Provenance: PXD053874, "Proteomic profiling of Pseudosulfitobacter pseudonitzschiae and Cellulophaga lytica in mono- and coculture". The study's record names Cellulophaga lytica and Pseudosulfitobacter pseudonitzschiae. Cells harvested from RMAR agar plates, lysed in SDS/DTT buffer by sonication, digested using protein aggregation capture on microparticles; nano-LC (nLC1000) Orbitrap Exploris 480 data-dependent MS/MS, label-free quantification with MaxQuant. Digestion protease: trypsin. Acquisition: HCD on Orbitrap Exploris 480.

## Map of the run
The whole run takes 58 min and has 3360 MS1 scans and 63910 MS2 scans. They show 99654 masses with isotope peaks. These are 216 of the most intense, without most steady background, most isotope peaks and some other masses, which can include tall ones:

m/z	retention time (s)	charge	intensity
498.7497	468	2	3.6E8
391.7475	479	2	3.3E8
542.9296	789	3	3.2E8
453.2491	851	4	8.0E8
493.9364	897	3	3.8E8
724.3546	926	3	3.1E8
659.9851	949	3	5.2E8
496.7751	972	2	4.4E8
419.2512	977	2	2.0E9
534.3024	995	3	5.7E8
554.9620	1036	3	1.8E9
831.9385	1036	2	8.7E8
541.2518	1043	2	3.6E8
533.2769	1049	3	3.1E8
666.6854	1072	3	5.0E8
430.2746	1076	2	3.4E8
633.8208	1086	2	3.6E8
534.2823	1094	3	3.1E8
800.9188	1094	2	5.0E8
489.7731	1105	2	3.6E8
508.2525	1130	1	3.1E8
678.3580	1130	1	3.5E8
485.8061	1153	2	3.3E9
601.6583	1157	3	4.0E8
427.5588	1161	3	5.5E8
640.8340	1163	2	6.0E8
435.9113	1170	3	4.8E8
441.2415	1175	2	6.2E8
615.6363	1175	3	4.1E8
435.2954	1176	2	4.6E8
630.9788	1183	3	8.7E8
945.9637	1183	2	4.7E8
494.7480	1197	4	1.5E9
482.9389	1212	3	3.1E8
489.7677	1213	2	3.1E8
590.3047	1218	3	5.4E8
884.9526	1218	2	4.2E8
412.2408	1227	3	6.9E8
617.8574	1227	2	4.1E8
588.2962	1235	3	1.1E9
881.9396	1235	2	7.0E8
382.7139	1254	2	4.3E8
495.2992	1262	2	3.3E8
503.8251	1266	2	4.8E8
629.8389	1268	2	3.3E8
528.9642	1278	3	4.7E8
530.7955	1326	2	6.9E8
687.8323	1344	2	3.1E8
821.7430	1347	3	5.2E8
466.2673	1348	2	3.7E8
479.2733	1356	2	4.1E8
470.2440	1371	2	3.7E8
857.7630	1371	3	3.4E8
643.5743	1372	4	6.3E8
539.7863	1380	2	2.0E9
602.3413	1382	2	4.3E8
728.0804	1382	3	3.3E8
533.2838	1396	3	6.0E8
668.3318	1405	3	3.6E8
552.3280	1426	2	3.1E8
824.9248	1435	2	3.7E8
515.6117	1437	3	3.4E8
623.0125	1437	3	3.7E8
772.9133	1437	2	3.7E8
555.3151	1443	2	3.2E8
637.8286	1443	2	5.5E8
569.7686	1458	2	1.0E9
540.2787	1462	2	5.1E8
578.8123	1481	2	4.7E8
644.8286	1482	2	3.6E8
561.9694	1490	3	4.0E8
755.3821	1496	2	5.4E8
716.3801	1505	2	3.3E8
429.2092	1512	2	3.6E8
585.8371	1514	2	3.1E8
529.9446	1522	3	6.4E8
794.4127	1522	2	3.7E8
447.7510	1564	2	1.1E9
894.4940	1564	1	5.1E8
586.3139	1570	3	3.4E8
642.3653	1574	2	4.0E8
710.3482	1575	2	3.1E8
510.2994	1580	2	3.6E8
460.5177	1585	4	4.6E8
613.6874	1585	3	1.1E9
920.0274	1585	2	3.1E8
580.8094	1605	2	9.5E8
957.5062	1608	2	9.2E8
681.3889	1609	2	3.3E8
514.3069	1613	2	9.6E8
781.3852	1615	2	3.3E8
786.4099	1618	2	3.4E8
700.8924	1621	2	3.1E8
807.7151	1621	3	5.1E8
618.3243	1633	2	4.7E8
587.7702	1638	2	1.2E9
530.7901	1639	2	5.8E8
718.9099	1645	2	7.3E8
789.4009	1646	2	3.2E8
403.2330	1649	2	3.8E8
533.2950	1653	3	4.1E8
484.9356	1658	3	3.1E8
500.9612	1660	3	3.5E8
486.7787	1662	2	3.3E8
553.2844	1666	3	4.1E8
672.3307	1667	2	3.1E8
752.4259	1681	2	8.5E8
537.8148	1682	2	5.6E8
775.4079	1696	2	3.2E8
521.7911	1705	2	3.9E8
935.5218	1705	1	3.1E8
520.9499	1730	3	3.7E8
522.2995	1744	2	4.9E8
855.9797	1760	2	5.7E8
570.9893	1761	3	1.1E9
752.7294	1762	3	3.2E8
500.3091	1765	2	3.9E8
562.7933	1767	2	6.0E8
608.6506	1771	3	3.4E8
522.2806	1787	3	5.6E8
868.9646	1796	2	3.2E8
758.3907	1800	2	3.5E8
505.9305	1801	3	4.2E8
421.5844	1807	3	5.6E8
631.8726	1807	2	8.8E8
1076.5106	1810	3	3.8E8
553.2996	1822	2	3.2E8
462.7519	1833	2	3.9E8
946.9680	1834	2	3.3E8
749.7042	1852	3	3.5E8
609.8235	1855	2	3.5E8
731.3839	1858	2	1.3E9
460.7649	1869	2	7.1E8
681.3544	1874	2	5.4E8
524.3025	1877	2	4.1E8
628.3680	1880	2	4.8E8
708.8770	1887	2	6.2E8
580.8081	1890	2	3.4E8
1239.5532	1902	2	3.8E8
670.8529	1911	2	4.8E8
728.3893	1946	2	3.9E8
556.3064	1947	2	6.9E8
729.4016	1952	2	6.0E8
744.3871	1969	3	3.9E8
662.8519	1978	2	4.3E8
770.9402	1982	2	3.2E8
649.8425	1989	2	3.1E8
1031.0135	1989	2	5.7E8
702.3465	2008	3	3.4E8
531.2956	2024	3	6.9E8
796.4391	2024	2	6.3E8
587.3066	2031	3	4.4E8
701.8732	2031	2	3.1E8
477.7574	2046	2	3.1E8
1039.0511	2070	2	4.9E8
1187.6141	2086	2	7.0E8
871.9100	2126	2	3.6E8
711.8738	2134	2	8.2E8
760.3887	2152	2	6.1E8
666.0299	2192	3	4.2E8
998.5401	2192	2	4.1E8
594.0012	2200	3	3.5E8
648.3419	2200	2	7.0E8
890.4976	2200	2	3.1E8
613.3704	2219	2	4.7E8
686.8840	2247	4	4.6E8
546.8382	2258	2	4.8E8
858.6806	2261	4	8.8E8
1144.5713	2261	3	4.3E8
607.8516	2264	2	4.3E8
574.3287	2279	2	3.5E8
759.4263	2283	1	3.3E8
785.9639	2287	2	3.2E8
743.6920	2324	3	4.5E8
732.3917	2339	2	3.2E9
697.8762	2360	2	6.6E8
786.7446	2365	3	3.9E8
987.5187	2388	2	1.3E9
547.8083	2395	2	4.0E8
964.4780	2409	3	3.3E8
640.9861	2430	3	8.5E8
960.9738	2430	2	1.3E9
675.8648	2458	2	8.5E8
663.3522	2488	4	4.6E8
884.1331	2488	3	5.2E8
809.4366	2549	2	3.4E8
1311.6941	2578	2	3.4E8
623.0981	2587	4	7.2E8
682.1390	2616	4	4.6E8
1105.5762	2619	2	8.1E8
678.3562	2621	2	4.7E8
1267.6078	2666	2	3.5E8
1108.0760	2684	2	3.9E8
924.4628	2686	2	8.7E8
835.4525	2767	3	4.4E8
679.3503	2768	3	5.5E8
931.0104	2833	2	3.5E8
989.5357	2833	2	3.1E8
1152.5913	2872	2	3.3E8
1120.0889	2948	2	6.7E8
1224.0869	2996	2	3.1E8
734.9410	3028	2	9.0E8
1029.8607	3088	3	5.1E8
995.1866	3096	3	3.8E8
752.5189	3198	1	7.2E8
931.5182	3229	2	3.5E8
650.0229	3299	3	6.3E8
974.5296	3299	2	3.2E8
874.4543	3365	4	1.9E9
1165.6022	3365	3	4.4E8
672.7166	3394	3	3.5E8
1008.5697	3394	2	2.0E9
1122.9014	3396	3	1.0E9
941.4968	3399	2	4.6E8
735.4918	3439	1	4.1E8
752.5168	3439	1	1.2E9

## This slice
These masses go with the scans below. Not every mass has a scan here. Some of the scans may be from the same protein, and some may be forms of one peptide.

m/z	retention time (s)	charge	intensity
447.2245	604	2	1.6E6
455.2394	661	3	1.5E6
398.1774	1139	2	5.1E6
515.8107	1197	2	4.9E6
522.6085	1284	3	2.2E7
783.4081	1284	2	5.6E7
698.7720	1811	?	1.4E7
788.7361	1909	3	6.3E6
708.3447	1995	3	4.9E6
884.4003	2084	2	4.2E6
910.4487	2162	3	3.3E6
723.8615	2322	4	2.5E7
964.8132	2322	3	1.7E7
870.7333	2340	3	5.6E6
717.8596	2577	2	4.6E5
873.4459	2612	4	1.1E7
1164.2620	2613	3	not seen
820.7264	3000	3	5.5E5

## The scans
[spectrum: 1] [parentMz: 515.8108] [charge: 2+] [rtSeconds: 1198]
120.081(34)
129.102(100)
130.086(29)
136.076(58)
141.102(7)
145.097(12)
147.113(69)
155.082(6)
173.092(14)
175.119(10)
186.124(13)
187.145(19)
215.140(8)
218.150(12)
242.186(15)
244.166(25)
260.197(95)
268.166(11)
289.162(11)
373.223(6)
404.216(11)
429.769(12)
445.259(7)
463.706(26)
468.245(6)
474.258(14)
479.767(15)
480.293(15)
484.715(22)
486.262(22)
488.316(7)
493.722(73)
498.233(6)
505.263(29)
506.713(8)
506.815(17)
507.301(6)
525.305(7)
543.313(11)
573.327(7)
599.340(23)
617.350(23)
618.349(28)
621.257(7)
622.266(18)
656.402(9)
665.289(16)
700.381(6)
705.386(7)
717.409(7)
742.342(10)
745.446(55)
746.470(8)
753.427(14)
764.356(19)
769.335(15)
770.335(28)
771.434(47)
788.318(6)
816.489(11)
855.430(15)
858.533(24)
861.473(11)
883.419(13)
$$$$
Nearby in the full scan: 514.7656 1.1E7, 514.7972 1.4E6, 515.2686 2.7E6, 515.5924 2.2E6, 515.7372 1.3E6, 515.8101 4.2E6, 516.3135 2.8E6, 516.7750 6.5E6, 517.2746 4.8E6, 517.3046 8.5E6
Peptide: ATIKELDLK (confident, 99%)
From: Putative hydrolase (Celly_2737, F0RAJ1)
Assignments: 129.102 [y1-H2O], 260.197 [y2], 147.113 [y1], 745.446 [y6], 130.086 [y1-NH3], 858.533 [y7], 617.350 [y5], 599.340 [y5-H2O], 480.293 [y8(2+)], 242.186 [y2-H2O], 173.092 [b2], 145.097 [a2], 429.769 [y7(2+)], 268.166 [b3-H2O], 543.313 [b5], 656.402 [b6], 525.305 [b5-H2O], 155.082 [b2-H2O], 507.301 [prec-NH3(2+)], 373.223 [y6(2+)]

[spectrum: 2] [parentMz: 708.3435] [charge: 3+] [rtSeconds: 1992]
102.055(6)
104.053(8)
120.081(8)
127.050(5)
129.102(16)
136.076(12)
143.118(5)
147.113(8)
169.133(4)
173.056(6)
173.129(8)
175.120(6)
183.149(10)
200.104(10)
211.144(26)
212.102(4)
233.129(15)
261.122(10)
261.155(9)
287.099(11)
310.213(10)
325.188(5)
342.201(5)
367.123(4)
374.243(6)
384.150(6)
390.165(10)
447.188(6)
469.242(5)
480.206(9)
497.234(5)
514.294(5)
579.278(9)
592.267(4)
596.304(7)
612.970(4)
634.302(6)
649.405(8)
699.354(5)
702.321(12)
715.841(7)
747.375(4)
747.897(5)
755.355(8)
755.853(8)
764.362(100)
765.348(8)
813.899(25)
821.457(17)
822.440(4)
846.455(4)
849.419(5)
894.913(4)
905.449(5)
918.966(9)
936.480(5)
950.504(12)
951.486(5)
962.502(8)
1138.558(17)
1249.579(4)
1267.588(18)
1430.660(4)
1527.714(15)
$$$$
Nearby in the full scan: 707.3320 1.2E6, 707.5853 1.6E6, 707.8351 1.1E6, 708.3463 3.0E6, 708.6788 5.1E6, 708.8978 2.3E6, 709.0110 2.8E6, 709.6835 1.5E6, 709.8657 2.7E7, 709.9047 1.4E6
Peptide: GDNPLVPYEGMEGDFKINK (confident, 99%)
From: Putative hydrolase (Celly_2737, F0RAJ1)
Assignments: 764.362 [y13(2+)], 211.144 [int PL], 813.899 [y14(2+)], 1267.588 [y11], 1138.558 [y10], 821.457 [y7], 129.102 [y1-H2O], 1527.714 [y13], 233.129 [int PY-CO], 136.076 [immonium Y], 950.504 [y8], 287.099 [b3], 310.213 [int PLV], 183.149 [int PL-CO], 390.165 [int PYE], 261.122 [int PY], 480.206 [b5-NH3], 579.278 [b6-NH3], 918.966 [y16(2+)], 261.155 [y2], 649.405 [y5], 147.113 [y1], 120.081 [immonium F], 755.853 [y13-NH3(2+)], 755.355 [y13-H2O(2+)], 104.053 [immonium M], 596.304 [b6], 715.841 [y12(2+)], 384.150 [b4], 634.302 [y11(2+)], 374.243 [y3], 173.056 [b2], 102.055 [immonium E], 447.188 [int PYEG], 497.234 [b5], 469.242 [a5], 325.188 [int NPL], 1430.660 [y12], 367.123 [b4-NH3], 1249.579 [y11-H2O], 212.102 [int NP]

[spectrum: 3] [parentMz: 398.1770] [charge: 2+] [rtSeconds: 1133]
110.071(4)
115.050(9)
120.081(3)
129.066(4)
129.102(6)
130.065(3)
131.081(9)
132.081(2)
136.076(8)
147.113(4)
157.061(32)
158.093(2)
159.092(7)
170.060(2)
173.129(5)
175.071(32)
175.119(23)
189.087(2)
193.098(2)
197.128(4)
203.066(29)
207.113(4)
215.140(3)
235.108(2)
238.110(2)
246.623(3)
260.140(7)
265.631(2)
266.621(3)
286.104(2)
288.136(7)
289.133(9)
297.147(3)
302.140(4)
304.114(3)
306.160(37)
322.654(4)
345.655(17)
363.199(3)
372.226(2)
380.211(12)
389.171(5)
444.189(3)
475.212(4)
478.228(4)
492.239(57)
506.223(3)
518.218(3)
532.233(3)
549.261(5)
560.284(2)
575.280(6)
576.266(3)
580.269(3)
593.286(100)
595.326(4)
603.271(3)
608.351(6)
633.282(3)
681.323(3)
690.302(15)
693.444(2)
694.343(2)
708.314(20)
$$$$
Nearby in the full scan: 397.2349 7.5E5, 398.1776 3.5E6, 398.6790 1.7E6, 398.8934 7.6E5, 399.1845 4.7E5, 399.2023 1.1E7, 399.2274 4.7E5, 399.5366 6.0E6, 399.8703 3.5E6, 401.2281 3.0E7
Peptide: no reliable match

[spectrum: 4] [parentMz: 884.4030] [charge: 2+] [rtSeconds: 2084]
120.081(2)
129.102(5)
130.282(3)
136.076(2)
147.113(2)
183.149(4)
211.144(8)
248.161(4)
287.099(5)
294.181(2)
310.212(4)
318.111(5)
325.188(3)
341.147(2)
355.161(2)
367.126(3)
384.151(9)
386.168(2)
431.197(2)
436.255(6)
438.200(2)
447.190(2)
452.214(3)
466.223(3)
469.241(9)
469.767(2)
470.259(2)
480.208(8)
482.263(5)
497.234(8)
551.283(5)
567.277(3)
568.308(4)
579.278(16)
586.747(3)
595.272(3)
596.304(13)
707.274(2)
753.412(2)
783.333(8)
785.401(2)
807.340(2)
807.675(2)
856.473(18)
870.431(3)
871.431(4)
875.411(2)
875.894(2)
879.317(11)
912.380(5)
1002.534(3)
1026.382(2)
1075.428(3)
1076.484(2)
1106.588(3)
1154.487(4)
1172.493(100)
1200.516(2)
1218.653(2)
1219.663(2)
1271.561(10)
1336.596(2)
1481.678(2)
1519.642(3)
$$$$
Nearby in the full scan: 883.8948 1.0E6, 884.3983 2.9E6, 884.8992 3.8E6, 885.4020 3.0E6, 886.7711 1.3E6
Relative to scan 2, the neutral mass is about 355.22 Da lighter. The peaks in common include scan 2's b3, b4, b5, b6 and y1. Moved by the same mass: that scan's y5 to 294.181 (y2 here), y8 to 595.272 (y5 here), y10 to 783.333 (y7 here), y11 to 912.380 (y8 here), y13 to 1172.493 (y10 here).
Peptide: GDNPLVPYEGMEGDFK (confident, 99%)
From: Putative hydrolase (Celly_2737, F0RAJ1)
Assignments: 1172.493 [y10], 579.278 [b6-NH3], 596.304 [b6], 1271.561 [y11], 384.151 [b4], 469.241 [a5], 497.234 [b5], 211.144 [int PL], 480.208 [b5-NH3], 783.333 [y7], 287.099 [b3], 129.102 [y1-H2O], 318.111 [int EGM], 912.380 [y8], 568.308 [a6], 183.149 [int PL-CO], 1154.487 [y10-H2O], 310.212 [int PLV], 595.272 [y5], 586.747 [y10(2+)], 367.126 [b4-NH3], 325.188 [int NPL], 707.274 [int PYEGME], 136.076 [immonium Y], 147.113 [y1], 294.181 [y2], 447.190 [int PYEG], 120.081 [immonium F]

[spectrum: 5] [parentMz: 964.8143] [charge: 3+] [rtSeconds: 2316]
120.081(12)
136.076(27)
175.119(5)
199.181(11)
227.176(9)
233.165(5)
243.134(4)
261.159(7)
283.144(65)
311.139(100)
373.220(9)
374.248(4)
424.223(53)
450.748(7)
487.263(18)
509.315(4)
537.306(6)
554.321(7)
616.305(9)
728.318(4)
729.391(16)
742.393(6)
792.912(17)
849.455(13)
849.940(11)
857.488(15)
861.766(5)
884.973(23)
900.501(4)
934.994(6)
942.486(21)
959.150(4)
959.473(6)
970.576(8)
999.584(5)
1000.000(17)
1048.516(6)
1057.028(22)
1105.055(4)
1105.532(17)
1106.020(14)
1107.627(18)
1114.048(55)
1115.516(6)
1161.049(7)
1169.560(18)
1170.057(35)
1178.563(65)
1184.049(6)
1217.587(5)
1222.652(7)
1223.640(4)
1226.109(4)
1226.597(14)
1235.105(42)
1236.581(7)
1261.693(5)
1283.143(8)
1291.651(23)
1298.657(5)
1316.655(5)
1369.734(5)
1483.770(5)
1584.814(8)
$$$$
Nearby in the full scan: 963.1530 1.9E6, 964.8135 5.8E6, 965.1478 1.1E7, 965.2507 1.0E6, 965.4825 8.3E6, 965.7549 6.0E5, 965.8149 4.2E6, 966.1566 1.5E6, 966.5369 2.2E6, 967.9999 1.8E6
Peptide: YFLLENNDDALTNFDHLKLENPTR (confident, 99%)
From: Putative hydrolase (Celly_2737, F0RAJ1)
Assignments: 311.139 [b2], 283.144 [a2], 1178.563 [y20(2+)], 1114.048 [y19(2+)], 424.223 [b3], 1235.105 [y21(2+)], 1170.057 [y20-NH3(2+)], 136.076 [immonium Y], 884.973 [y15(2+)], 1291.651 [y22(2+)], 1057.028 [y18(2+)], 942.486 [y16(2+)], 1169.560 [y20-H2O(2+)], 1107.627 [y9], 487.263 [y4], 1105.532 [y19-NH3(2+)], 1000.000 [y17(2+)], 792.912 [y13(2+)], 729.391 [y6], 857.488 [y7], 1226.597 [y21-NH3(2+)], 849.455 [y14(2+)], 120.081 [immonium F], 199.181 [int LL-CO], 373.220 [y3], 616.305 [y5], 227.176 [int LL], 1283.143 [y22-NH3(2+)], 970.576 [y8], 1584.814 [y13], 1222.652 [y10], 554.321 [y9(2+)], 261.159 [int FL], 742.393 [y12(2+)], 1048.516 [y18-NH3(2+)], 537.306 [b4], 1483.770 [y12], 233.165 [int FL-CO], 1369.734 [y11], 175.119 [y1], 374.248 [int FLL], 509.315 [a4], 1226.109 [y21-H2O(2+)], 243.134 [int LE]

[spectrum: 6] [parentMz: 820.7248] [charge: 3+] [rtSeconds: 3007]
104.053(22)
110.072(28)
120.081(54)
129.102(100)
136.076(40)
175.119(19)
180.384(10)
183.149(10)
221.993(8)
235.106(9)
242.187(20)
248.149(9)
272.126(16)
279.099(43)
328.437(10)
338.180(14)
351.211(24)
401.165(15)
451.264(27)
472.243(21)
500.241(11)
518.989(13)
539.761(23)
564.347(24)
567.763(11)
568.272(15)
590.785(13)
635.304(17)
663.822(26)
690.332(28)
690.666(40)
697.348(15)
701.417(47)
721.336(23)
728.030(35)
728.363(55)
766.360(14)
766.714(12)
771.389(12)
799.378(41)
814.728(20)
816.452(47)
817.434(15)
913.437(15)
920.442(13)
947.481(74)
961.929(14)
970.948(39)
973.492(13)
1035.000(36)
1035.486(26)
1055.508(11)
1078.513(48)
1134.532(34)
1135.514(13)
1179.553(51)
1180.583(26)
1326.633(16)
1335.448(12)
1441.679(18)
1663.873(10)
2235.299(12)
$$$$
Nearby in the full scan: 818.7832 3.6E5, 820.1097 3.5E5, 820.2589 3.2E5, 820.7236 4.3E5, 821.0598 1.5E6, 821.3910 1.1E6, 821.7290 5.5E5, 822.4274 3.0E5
Peptide: YDLKDDLGVDFTMMDHLLYR (confident, 99%)
From: Putative hydrolase (Celly_2737, F0RAJ1)
Assignments: 947.481 [y7], 728.363 [y18(3+) isotope], 120.081 [immonium F], 1179.553 [y9], 1078.513 [y8], 701.417 [y5], 816.452 [y6], 279.099 [b2], 799.378 [y13(2+)], 136.076 [immonium Y], 690.666 [y17(3+) isotope], 970.948 [y16(2+)], 1035.000 [y17(2+)], 728.030 [y18(3+)], 1134.532 [b10], 110.072 [immonium H], 690.332 [y17(3+)], 451.264 [y3], 663.822 [y10(2+)], 351.211 [y5(2+)], 564.347 [y4], 721.336 [y11(2+)], 539.761 [y8(2+)], 104.053 [immonium M], 472.243 [int DLKD], 242.187 [int LK], 814.728 [prec-H2O(3+)], 175.119 [y1], 1441.679 [y11], 635.304 [b5], 1326.633 [y10], 272.126 [int GVD], 913.437 [y15(2+)], 401.165 [int DDLG], 338.180 [y2], 961.929 [y16-H2O(2+)], 920.442 [b8], 567.763 [b10(2+)]

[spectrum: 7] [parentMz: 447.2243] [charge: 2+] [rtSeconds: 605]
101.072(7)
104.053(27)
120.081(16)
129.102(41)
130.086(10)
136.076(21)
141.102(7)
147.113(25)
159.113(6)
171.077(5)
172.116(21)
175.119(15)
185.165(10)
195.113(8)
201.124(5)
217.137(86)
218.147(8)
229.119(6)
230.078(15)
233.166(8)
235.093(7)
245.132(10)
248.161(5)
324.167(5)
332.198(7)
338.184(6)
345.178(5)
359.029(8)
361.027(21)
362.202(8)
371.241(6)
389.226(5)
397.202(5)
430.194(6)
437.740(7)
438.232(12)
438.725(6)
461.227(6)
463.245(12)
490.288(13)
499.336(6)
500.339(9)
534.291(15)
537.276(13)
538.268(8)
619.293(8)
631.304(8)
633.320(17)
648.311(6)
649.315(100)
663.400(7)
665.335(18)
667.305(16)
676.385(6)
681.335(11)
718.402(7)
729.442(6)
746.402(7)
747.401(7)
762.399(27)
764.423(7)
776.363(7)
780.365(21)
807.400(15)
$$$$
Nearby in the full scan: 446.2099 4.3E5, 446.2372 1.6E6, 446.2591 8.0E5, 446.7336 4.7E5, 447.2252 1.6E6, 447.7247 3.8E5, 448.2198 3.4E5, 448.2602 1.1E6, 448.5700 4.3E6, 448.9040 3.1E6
Peptide: MIDATNTK (confident, 99%)
From: Putative hydrolase (Celly_2737, F0RAJ1)
Assignments: 649.315 [y6], 217.137 [a2], 129.102 [y1-H2O], 762.399 [y7], 104.053 [immonium M], 147.113 [y1], 534.291 [y5], 463.245 [y4], 130.086 [y1-NH3], 245.132 [b2], 631.304 [y6-H2O], 362.202 [y3], 248.161 [y2], 345.178 [y3-NH3]

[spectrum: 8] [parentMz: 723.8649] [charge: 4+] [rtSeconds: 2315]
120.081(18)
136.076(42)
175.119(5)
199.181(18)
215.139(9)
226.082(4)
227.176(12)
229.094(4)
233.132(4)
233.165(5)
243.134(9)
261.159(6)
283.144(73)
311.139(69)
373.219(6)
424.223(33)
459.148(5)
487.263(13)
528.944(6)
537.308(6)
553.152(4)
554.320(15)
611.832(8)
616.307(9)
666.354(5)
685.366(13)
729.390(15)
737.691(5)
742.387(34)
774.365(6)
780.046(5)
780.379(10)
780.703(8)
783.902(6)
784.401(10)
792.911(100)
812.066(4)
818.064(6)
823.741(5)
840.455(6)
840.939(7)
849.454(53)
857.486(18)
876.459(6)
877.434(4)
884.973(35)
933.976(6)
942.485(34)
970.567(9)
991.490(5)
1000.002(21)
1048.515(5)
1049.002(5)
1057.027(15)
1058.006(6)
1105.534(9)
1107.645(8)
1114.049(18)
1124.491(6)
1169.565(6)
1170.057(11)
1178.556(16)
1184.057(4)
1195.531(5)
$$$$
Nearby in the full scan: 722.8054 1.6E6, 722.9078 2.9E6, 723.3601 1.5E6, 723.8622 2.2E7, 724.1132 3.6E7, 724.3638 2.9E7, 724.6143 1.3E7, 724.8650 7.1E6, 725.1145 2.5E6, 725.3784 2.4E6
The same neutral mass as scan 5, in a different charge state and at about the same time. Recurring here: that scan's y13(2+), y14(2+), y15(2+), y16(2+), y17(2+), y18(2+), y19(2+) and y20(2+).
Peptide: YFLLENNDDALTNFDHLKLENPTR (confident, 99%)
From: Putative hydrolase (Celly_2737, F0RAJ1)
Assignments: 792.911 [y13(2+)], 283.144 [a2], 311.139 [b2], 849.454 [y14(2+)], 136.076 [immonium Y], 884.973 [y15(2+)], 742.387 [y12(2+)], 942.485 [y16(2+)], 424.223 [b3], 1000.002 [y17(2+)], 1114.049 [y19(2+)], 199.181 [int LL-CO], 120.081 [immonium F], 857.486 [y7], 1178.556 [y20(2+)], 1057.027 [y18(2+)], 729.390 [y6], 554.320 [y9(2+)], 685.366 [y11(2+)], 487.263 [y4], 227.176 [int LL], 1170.057 [y20-NH3(2+)], 784.401 [y13-NH3(2+)], 243.134 [int LE], 970.567 [y8], 215.139 [int LT], 1105.534 [y19-NH3(2+)], 616.307 [y5], 611.832 [y10(2+)], 840.939 [y14-NH3(2+)], 373.219 [y3], 876.459 [y15-NH3(2+)], 783.902 [y13-H2O(2+)], 1124.491 [b9], 840.455 [y7-NH3], 528.944 [y13(3+)], 537.308 [b4], 933.976 [y16-NH3(2+)], 1169.565 [y20-H2O(2+)], 261.159 [int FL], 459.148 [int NNDD], 1048.515 [y18-NH3(2+)], 991.490 [y17-NH3(2+)], 175.119 [y1], 1195.531 [b10], 666.354 [b5], 233.165 [int FL-CO], 823.741 [y21(3+)], 229.094 [int NN]

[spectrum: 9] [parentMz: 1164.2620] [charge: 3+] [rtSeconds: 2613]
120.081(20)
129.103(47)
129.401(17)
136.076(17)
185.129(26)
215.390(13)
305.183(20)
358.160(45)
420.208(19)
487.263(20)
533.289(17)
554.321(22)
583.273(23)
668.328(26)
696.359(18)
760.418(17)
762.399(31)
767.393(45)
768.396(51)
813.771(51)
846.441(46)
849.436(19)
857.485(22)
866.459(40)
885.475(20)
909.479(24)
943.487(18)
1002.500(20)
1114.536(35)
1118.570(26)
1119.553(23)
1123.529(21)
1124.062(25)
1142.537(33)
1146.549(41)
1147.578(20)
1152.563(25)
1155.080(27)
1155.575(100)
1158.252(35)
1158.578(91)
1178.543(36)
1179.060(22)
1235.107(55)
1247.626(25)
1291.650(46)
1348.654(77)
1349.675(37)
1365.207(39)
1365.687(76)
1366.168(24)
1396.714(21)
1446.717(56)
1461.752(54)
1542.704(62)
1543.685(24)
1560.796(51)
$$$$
Against scan 8, the neutral mass is about 598.33 Da heavier. Shared peaks include that scan's y4, y7, y9(2+), y14(2+) and y20(2+). Shifted by that mass: scan 8's b2 to 909.479 (b7 here).
Peptide: ELDLKYFLLENNDDALTNFDHLKLENPTR (probable, 90%)
From: Putative hydrolase (Celly_2737, F0RAJ1)
Assignments: 1158.578 [prec-NH3(3+)], 1446.717 [y24(2+)], 1235.107 [y21(2+)], 1291.650 [y22(2+)], 358.160 [b3], 1365.207 [y23(2+)], 1178.543 [y20(2+)], 1158.252 [prec-H2O(3+)], 762.399 [b6], 909.479 [b7], 857.485 [y7], 554.321 [y9(2+)], 120.081 [immonium F], 487.263 [y4], 849.436 [y14(2+)], 136.076 [immonium Y]

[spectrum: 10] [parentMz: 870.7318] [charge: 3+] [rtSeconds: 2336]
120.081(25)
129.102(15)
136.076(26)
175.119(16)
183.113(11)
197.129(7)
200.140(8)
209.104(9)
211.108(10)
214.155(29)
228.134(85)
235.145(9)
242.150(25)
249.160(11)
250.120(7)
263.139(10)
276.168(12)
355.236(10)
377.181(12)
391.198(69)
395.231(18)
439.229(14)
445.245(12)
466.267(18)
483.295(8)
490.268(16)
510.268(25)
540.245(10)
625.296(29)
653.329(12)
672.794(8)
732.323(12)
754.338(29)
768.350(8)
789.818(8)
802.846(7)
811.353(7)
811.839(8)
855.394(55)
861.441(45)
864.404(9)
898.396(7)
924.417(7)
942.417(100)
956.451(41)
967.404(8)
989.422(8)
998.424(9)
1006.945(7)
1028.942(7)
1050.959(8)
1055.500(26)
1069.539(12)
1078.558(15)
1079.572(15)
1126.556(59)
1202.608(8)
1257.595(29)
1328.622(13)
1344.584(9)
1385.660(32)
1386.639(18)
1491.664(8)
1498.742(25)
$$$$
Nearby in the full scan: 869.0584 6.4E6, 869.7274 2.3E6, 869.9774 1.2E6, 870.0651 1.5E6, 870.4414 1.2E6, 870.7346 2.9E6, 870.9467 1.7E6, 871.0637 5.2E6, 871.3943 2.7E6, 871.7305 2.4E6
Peptide: unidentified

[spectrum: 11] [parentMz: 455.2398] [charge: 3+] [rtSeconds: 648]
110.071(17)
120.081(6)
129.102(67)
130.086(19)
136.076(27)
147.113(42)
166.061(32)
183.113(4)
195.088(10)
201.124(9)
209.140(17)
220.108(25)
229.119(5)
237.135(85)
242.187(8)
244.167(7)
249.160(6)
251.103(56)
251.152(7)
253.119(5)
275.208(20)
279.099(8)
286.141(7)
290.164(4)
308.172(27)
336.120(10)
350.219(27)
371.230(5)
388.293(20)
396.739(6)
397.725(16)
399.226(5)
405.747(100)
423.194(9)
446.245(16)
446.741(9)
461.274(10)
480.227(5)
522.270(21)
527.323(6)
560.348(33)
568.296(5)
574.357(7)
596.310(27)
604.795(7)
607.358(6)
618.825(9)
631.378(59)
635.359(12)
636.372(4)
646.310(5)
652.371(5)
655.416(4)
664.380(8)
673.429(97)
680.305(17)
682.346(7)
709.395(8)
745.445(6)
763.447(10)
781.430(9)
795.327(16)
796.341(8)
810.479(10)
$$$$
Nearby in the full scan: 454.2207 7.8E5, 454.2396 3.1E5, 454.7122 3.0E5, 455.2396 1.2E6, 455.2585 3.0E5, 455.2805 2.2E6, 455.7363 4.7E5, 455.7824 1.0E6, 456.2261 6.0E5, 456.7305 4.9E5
Peptide: unidentified
A peptide near this m/z would explain some peaks: VHLGDLKK, 2+, precursor 455.28. Ions: 147.113 [y1], 237.135 [b2], 275.208 [y2], 350.219 [b3], 388.293 [y3], 522.270 [b5], 763.447 [b7], 810.479 [y7]

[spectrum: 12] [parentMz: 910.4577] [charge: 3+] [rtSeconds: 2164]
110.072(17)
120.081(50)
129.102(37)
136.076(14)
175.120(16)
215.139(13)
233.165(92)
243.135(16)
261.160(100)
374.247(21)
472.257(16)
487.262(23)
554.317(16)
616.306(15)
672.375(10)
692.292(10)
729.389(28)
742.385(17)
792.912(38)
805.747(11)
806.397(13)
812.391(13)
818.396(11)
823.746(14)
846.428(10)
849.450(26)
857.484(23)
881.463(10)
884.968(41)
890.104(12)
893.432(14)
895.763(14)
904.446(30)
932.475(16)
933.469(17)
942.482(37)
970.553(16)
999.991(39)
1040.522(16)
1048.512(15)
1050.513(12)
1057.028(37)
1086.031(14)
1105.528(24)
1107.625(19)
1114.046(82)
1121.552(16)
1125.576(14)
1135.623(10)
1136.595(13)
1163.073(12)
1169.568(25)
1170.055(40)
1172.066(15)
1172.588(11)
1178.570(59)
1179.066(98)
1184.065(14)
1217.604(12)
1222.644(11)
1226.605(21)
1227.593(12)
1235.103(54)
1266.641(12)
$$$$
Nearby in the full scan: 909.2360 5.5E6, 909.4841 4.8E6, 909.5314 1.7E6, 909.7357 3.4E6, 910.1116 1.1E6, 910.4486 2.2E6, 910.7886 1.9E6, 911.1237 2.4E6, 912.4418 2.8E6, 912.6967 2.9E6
Against scan 5, the neutral mass is about 163.07 Da lighter. The peaks in common include that scan's y14(2+), y15(2+), y16(2+), y17(2+), y18(2+), y19(2+), y20(2+) and y21(2+). Shifted by that mass: that scan's b3 to 261.160 (b2 here), b4 to 374.247 (b3 here).
Peptide: FLLENNDDALTNFDHLKLENPTR (confident, 99%)
From: Putative hydrolase (Celly_2737, F0RAJ1)
Assignments: 261.160 [b2], 1179.066 [b20(2+)], 233.165 [a2], 1114.046 [y19(2+)], 1178.570 [y20(2+)], 1235.103 [y21(2+)], 120.081 [immonium F], 884.968 [y15(2+)], 1170.055 [b20-H2O(2+)], 999.991 [y17(2+)], 792.912 [y13(2+)], 1057.028 [y18(2+)], 942.482 [y16(2+)], 904.446 [prec-H2O(3+)], 729.389 [y6], 849.450 [y14(2+)], 1169.568 [y20-H2O(2+)], 1105.528 [y19-NH3(2+)], 487.262 [y4], 857.484 [y7], 1226.605 [y21-NH3(2+)], 374.247 [b3], 1107.625 [y9], 742.385 [y12(2+)], 110.072 [immonium H], 933.469 [y16-H2O(2+)], 243.135 [int LE], 554.317 [y9(2+)], 175.120 [y1], 970.553 [y8], 616.306 [y5], 1048.512 [b18-H2O(2+)], 215.139 [int LT], 1227.593 [b21(2+)], 1222.644 [y10]

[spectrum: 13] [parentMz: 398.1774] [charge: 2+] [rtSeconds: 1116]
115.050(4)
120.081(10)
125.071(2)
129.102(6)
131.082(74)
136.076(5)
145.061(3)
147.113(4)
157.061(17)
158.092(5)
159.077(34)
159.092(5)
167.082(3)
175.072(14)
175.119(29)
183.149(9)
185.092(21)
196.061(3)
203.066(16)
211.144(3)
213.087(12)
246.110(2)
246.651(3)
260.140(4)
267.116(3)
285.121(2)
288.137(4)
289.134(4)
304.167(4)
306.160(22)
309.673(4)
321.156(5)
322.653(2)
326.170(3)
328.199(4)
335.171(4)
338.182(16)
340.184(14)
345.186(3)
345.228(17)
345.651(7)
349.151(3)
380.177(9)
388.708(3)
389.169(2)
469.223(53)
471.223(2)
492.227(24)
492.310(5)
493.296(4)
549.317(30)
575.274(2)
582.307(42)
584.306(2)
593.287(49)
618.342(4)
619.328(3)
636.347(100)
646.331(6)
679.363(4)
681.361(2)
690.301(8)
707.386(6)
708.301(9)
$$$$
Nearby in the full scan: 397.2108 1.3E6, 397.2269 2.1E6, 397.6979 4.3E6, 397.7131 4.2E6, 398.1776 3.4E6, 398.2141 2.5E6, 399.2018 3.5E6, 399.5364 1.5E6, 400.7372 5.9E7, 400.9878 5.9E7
Peptide: no reliable match

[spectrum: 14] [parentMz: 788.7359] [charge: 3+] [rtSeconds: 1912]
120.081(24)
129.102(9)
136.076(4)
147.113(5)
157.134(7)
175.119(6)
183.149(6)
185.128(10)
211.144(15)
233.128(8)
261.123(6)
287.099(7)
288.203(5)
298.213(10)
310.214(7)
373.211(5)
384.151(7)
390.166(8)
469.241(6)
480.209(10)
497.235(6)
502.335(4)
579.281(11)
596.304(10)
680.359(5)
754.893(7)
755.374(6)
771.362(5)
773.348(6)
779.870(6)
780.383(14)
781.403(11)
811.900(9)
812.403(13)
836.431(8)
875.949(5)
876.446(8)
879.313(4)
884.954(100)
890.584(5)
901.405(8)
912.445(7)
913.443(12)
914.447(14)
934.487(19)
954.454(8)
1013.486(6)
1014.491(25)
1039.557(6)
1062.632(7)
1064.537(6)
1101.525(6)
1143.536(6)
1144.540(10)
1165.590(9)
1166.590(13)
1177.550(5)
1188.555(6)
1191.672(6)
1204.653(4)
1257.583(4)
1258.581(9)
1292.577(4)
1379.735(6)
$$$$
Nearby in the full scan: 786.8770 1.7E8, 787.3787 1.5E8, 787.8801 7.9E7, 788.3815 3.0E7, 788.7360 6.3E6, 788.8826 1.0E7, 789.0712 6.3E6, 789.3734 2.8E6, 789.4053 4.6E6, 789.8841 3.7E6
Relative to scan 2, the neutral mass is about 241.18 Da heavier. Recurring here: scan 2's b3, b4, b5, b6 and y1. Moved by the same mass: scan 2's y2 to 502.335 (y4 here), y5 to 890.584 (y7 here), y7 to 1062.632 (y9 here), y8 to 1191.672 (y10 here), y10 to 1379.735 (y12 here).
Peptide: GDNPLVPYEGMEGDFKINKIK (confident, 99%)
From: Putative hydrolase (Celly_2737, F0RAJ1)
Assignments: 884.954 [y15(2+)], 120.081 [immonium F], 934.487 [y16(2+)], 211.144 [int PL], 579.281 [b6-NH3], 480.209 [b5-NH3], 596.304 [b6], 129.102 [y1-H2O], 876.446 [y15-NH3(2+)], 390.166 [int PYE], 233.128 [int PY-CO], 836.431 [y14(2+)], 310.214 [int PLV], 384.151 [b4], 754.893 [y13(2+)], 1062.632 [y9], 287.099 [b3], 183.149 [int PL-CO], 261.123 [int PY], 1039.557 [y18(2+)], 1191.672 [y10], 497.235 [b5], 1379.735 [y12], 469.241 [a5], 875.949 [y15-H2O(2+)], 890.584 [y7], 147.113 [y1], 136.076 [immonium Y], 502.335 [y4]

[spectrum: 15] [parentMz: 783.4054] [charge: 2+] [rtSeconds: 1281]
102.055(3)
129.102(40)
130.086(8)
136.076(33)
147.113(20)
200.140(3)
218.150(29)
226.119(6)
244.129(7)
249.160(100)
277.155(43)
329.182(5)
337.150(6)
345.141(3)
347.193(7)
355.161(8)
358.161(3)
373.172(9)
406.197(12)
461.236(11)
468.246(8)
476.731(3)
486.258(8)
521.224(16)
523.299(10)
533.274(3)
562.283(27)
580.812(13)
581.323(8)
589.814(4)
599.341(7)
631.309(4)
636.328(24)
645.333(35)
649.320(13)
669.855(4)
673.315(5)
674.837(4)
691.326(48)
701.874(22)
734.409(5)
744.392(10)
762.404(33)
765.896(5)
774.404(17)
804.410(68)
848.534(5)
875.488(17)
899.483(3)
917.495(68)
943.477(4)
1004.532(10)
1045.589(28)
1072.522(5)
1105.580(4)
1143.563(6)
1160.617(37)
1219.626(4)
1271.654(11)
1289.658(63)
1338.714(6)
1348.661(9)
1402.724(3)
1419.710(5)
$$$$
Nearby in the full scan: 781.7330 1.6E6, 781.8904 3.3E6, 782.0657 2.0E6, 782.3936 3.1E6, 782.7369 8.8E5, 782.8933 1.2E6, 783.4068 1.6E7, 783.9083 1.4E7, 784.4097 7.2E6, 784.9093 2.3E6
Peptide: YIEDKLIETNEAK (confident, 99%)
From: Putative hydrolase (Celly_2737, F0RAJ1)
Assignments: 249.160 [a2], 917.495 [y8], 804.410 [y7], 1289.658 [y11], 691.326 [y6], 277.155 [b2], 129.102 [y1-H2O], 1160.617 [y10], 645.333 [y11(2+)], 136.076 [immonium Y], 762.404 [b6], 218.150 [y2], 1045.589 [y9], 562.283 [y5], 636.328 [y11-H2O(2+)], 701.874 [y12(2+)], 147.113 [y1], 875.488 [b7], 774.404 [prec-H2O(2+)], 521.224 [b4], 649.320 [b5], 580.812 [y10(2+)], 406.197 [b3], 1271.654 [y11-H2O], 461.236 [y4], 1004.532 [b8], 744.392 [b6-H2O], 523.299 [y9(2+)], 373.172 [int EDK], 1348.661 [b11], 130.086 [y1-NH3], 355.161 [int EDK-H2O], 486.258 [int IEDK], 244.129 [int DK], 347.193 [y3], 1419.710 [b12], 673.315 [y6-H2O], 329.182 [y3-H2O], 734.409 [a6], 674.837 [b11(2+)], 1105.580 [b9], 1219.626 [b10], 631.309 [b5-H2O], 345.141 [int ETN], 102.055 [immonium E], 899.483 [y8-H2O], 200.140 [y2-H2O], 358.161 [int IED]

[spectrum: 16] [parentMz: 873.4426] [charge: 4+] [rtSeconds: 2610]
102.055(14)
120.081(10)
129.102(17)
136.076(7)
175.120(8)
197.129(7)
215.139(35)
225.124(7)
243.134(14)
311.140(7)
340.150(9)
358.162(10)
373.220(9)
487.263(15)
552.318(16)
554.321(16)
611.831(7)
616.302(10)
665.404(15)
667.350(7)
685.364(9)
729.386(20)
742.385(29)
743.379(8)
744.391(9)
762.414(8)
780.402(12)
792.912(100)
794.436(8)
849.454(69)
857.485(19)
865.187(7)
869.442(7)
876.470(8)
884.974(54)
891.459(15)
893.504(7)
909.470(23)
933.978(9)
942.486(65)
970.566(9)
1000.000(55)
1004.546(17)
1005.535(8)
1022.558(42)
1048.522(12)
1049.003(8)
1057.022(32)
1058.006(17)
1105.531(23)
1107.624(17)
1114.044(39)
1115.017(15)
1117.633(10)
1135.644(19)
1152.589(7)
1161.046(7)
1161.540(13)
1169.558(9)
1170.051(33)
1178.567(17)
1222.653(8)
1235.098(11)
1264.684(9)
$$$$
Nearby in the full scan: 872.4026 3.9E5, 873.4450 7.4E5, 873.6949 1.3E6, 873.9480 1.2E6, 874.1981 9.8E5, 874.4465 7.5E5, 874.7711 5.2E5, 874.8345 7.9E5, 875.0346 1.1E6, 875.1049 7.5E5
Same neutral mass as scan 9, at another charge and at about the same time. Recurring here: scan 9's b3, b7, y4, y7, y9(2+), y14(2+), y20(2+) and y21(2+).
Peptide: ELDLKYFLLENNDDALTNFDHLKLENPTR (confident, 99%)
From: Putative hydrolase (Celly_2737, F0RAJ1)
Assignments: 792.912 [y13(2+)], 849.454 [y14(2+)], 942.486 [y16(2+)], 1000.000 [y17(2+)], 884.974 [y15(2+)], 1022.558 [b8], 1114.044 [y19(2+)], 215.139 [a2], 1170.051 [y20-NH3(2+)], 1057.022 [y18(2+)], 742.385 [y12(2+)], 1105.531 [y19-NH3(2+)], 909.470 [b7], 729.386 [y6], 857.485 [y7], 1135.644 [b9], 1107.624 [y9], 1178.567 [y20(2+)], 1004.546 [b8-H2O], 552.318 [int LKYF], 554.321 [y9(2+)], 891.459 [b7-H2O], 487.263 [y4], 102.055 [a1], 243.134 [b2], 1235.098 [y21(2+)], 120.081 [immonium F], 1117.633 [b9-H2O], 616.302 [y5], 358.162 [b3], 970.566 [y8], 933.978 [y16-NH3(2+)], 373.220 [y3], 685.364 [y11(2+)], 340.150 [b3-H2O], 744.391 [b6-H2O], 1169.558 [y20-H2O(2+)], 1264.684 [b10], 175.120 [y1], 1005.535 [b8-NH3], 1222.653 [y10], 225.124 [b2-H2O], 136.076 [immonium Y], 611.831 [y10(2+)], 311.140 [int YF]

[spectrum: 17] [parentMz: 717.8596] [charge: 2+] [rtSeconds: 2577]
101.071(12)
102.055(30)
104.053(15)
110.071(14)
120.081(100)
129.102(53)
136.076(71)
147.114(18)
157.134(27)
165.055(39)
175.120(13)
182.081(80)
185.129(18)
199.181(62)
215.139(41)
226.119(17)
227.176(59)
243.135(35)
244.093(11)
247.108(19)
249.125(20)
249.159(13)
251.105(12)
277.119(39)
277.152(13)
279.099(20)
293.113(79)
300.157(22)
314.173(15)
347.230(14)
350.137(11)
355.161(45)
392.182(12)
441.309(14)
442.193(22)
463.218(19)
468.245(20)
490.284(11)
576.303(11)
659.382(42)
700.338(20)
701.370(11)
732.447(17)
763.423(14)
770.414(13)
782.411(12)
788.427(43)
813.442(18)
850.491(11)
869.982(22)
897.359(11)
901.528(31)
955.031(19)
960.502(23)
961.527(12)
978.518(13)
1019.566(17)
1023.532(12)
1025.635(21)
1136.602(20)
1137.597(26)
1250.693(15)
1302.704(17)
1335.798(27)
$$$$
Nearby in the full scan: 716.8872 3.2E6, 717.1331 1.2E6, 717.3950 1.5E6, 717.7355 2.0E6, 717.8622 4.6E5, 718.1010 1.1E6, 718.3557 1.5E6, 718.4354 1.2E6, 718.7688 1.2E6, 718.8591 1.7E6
Peptide: unknown
A peptide near this m/z would explain some peaks: IADYLIKPVNPNQILLSLK, 3+, precursor 718.10. Ions: 147.114 [y1], 185.129 [b2], 300.157 [b3], 347.230 [y3], 463.218 [b4], 576.303 [b5], 1025.635 [y9], 1335.798 [y12]

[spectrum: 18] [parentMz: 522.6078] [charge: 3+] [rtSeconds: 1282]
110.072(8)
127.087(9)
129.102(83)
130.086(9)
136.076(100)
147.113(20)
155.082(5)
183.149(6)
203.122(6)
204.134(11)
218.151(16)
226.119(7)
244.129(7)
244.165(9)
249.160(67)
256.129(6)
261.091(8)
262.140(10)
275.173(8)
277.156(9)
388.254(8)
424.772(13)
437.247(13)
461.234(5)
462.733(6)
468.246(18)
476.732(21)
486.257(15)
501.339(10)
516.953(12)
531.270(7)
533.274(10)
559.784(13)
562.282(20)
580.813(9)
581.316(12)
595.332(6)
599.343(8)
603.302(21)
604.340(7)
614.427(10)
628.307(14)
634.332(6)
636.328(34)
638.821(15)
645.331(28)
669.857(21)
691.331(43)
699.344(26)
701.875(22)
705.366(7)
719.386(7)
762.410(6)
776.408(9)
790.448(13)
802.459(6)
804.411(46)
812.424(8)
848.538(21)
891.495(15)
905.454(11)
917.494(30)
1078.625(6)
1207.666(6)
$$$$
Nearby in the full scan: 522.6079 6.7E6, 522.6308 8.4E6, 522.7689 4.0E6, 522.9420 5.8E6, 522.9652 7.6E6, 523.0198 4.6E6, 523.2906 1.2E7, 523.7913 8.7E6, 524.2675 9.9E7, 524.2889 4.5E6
Same neutral mass as scan 15, at another charge and at about the same time. Recurring here: scan 15's y4, y5, y6, y7, y8, y10(2+), y11(2+) and y12(2+).
Peptide: YIEDKLIETNEAK (confident, 99%)
From: Putative hydrolase (Celly_2737, F0RAJ1)
Assignments: 136.076 [immonium Y], 129.102 [y1-H2O], 249.160 [a2], 804.411 [y7], 691.331 [y6], 636.328 [y11-H2O(2+)], 917.494 [y8], 645.331 [y11(2+)], 701.875 [y12(2+)], 147.113 [y1], 562.282 [y5], 218.151 [y2], 486.257 [int IEDK], 581.316 [y10(2+) isotope], 130.086 [y1-NH3], 580.813 [y10(2+)], 277.156 [b2], 244.129 [int DK], 762.410 [b6], 461.234 [y4]
Likely also present: KVMEETPHIILAGK, 3+, precursor 522.63. Ions: 204.134 [y2], 275.173 [y3], 388.254 [y4], 501.339 [y5], 614.427 [y6], 848.538 [y8], 1078.625 [y10], 1207.666 [y11]

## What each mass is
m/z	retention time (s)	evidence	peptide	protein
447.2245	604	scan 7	MIDATNTK	Putative hydrolase (F0RAJ1)
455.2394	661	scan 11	no label	-
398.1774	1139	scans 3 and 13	no label	-
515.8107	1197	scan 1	ATIKELDLK	Putative hydrolase (F0RAJ1)
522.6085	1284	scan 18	YIEDKLIETNEAK	Putative hydrolase (F0RAJ1)
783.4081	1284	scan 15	YIEDKLIETNEAK	Putative hydrolase (F0RAJ1)
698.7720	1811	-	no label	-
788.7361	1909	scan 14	GDNPLVPYEGMEGDFKINKIK	Putative hydrolase (F0RAJ1)
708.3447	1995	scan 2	GDNPLVPYEGMEGDFKINK	Putative hydrolase (F0RAJ1)
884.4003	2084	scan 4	GDNPLVPYEGMEGDFK	Putative hydrolase (F0RAJ1)
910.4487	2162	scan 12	FLLENNDDALTNFDHLKLENPTR	Putative hydrolase (F0RAJ1)
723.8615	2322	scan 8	YFLLENNDDALTNFDHLKLENPTR	Putative hydrolase (F0RAJ1)
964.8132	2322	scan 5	YFLLENNDDALTNFDHLKLENPTR	Putative hydrolase (F0RAJ1)
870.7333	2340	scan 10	no label	-
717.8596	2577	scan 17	no label	-
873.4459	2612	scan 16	ELDLKYFLLENNDDALTNFDHLKLENPTR	Putative hydrolase (F0RAJ1)
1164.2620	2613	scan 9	ELDLKYFLLENNDDALTNFDHLKLENPTR	Putative hydrolase (F0RAJ1)
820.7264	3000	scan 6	YDLKDDLGVDFTMMDHLLYR	Putative hydrolase (F0RAJ1)

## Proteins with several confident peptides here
- Scans 1, 2, 4, 5, 6, 7, 8, 9, 12, 14, 15, 16 and 18: 10 peptides of Putative hydrolase (Celly_2737, F0RAJ1). These scans cover residues 27-34, 52-118 and 142-161 of its 163 residues.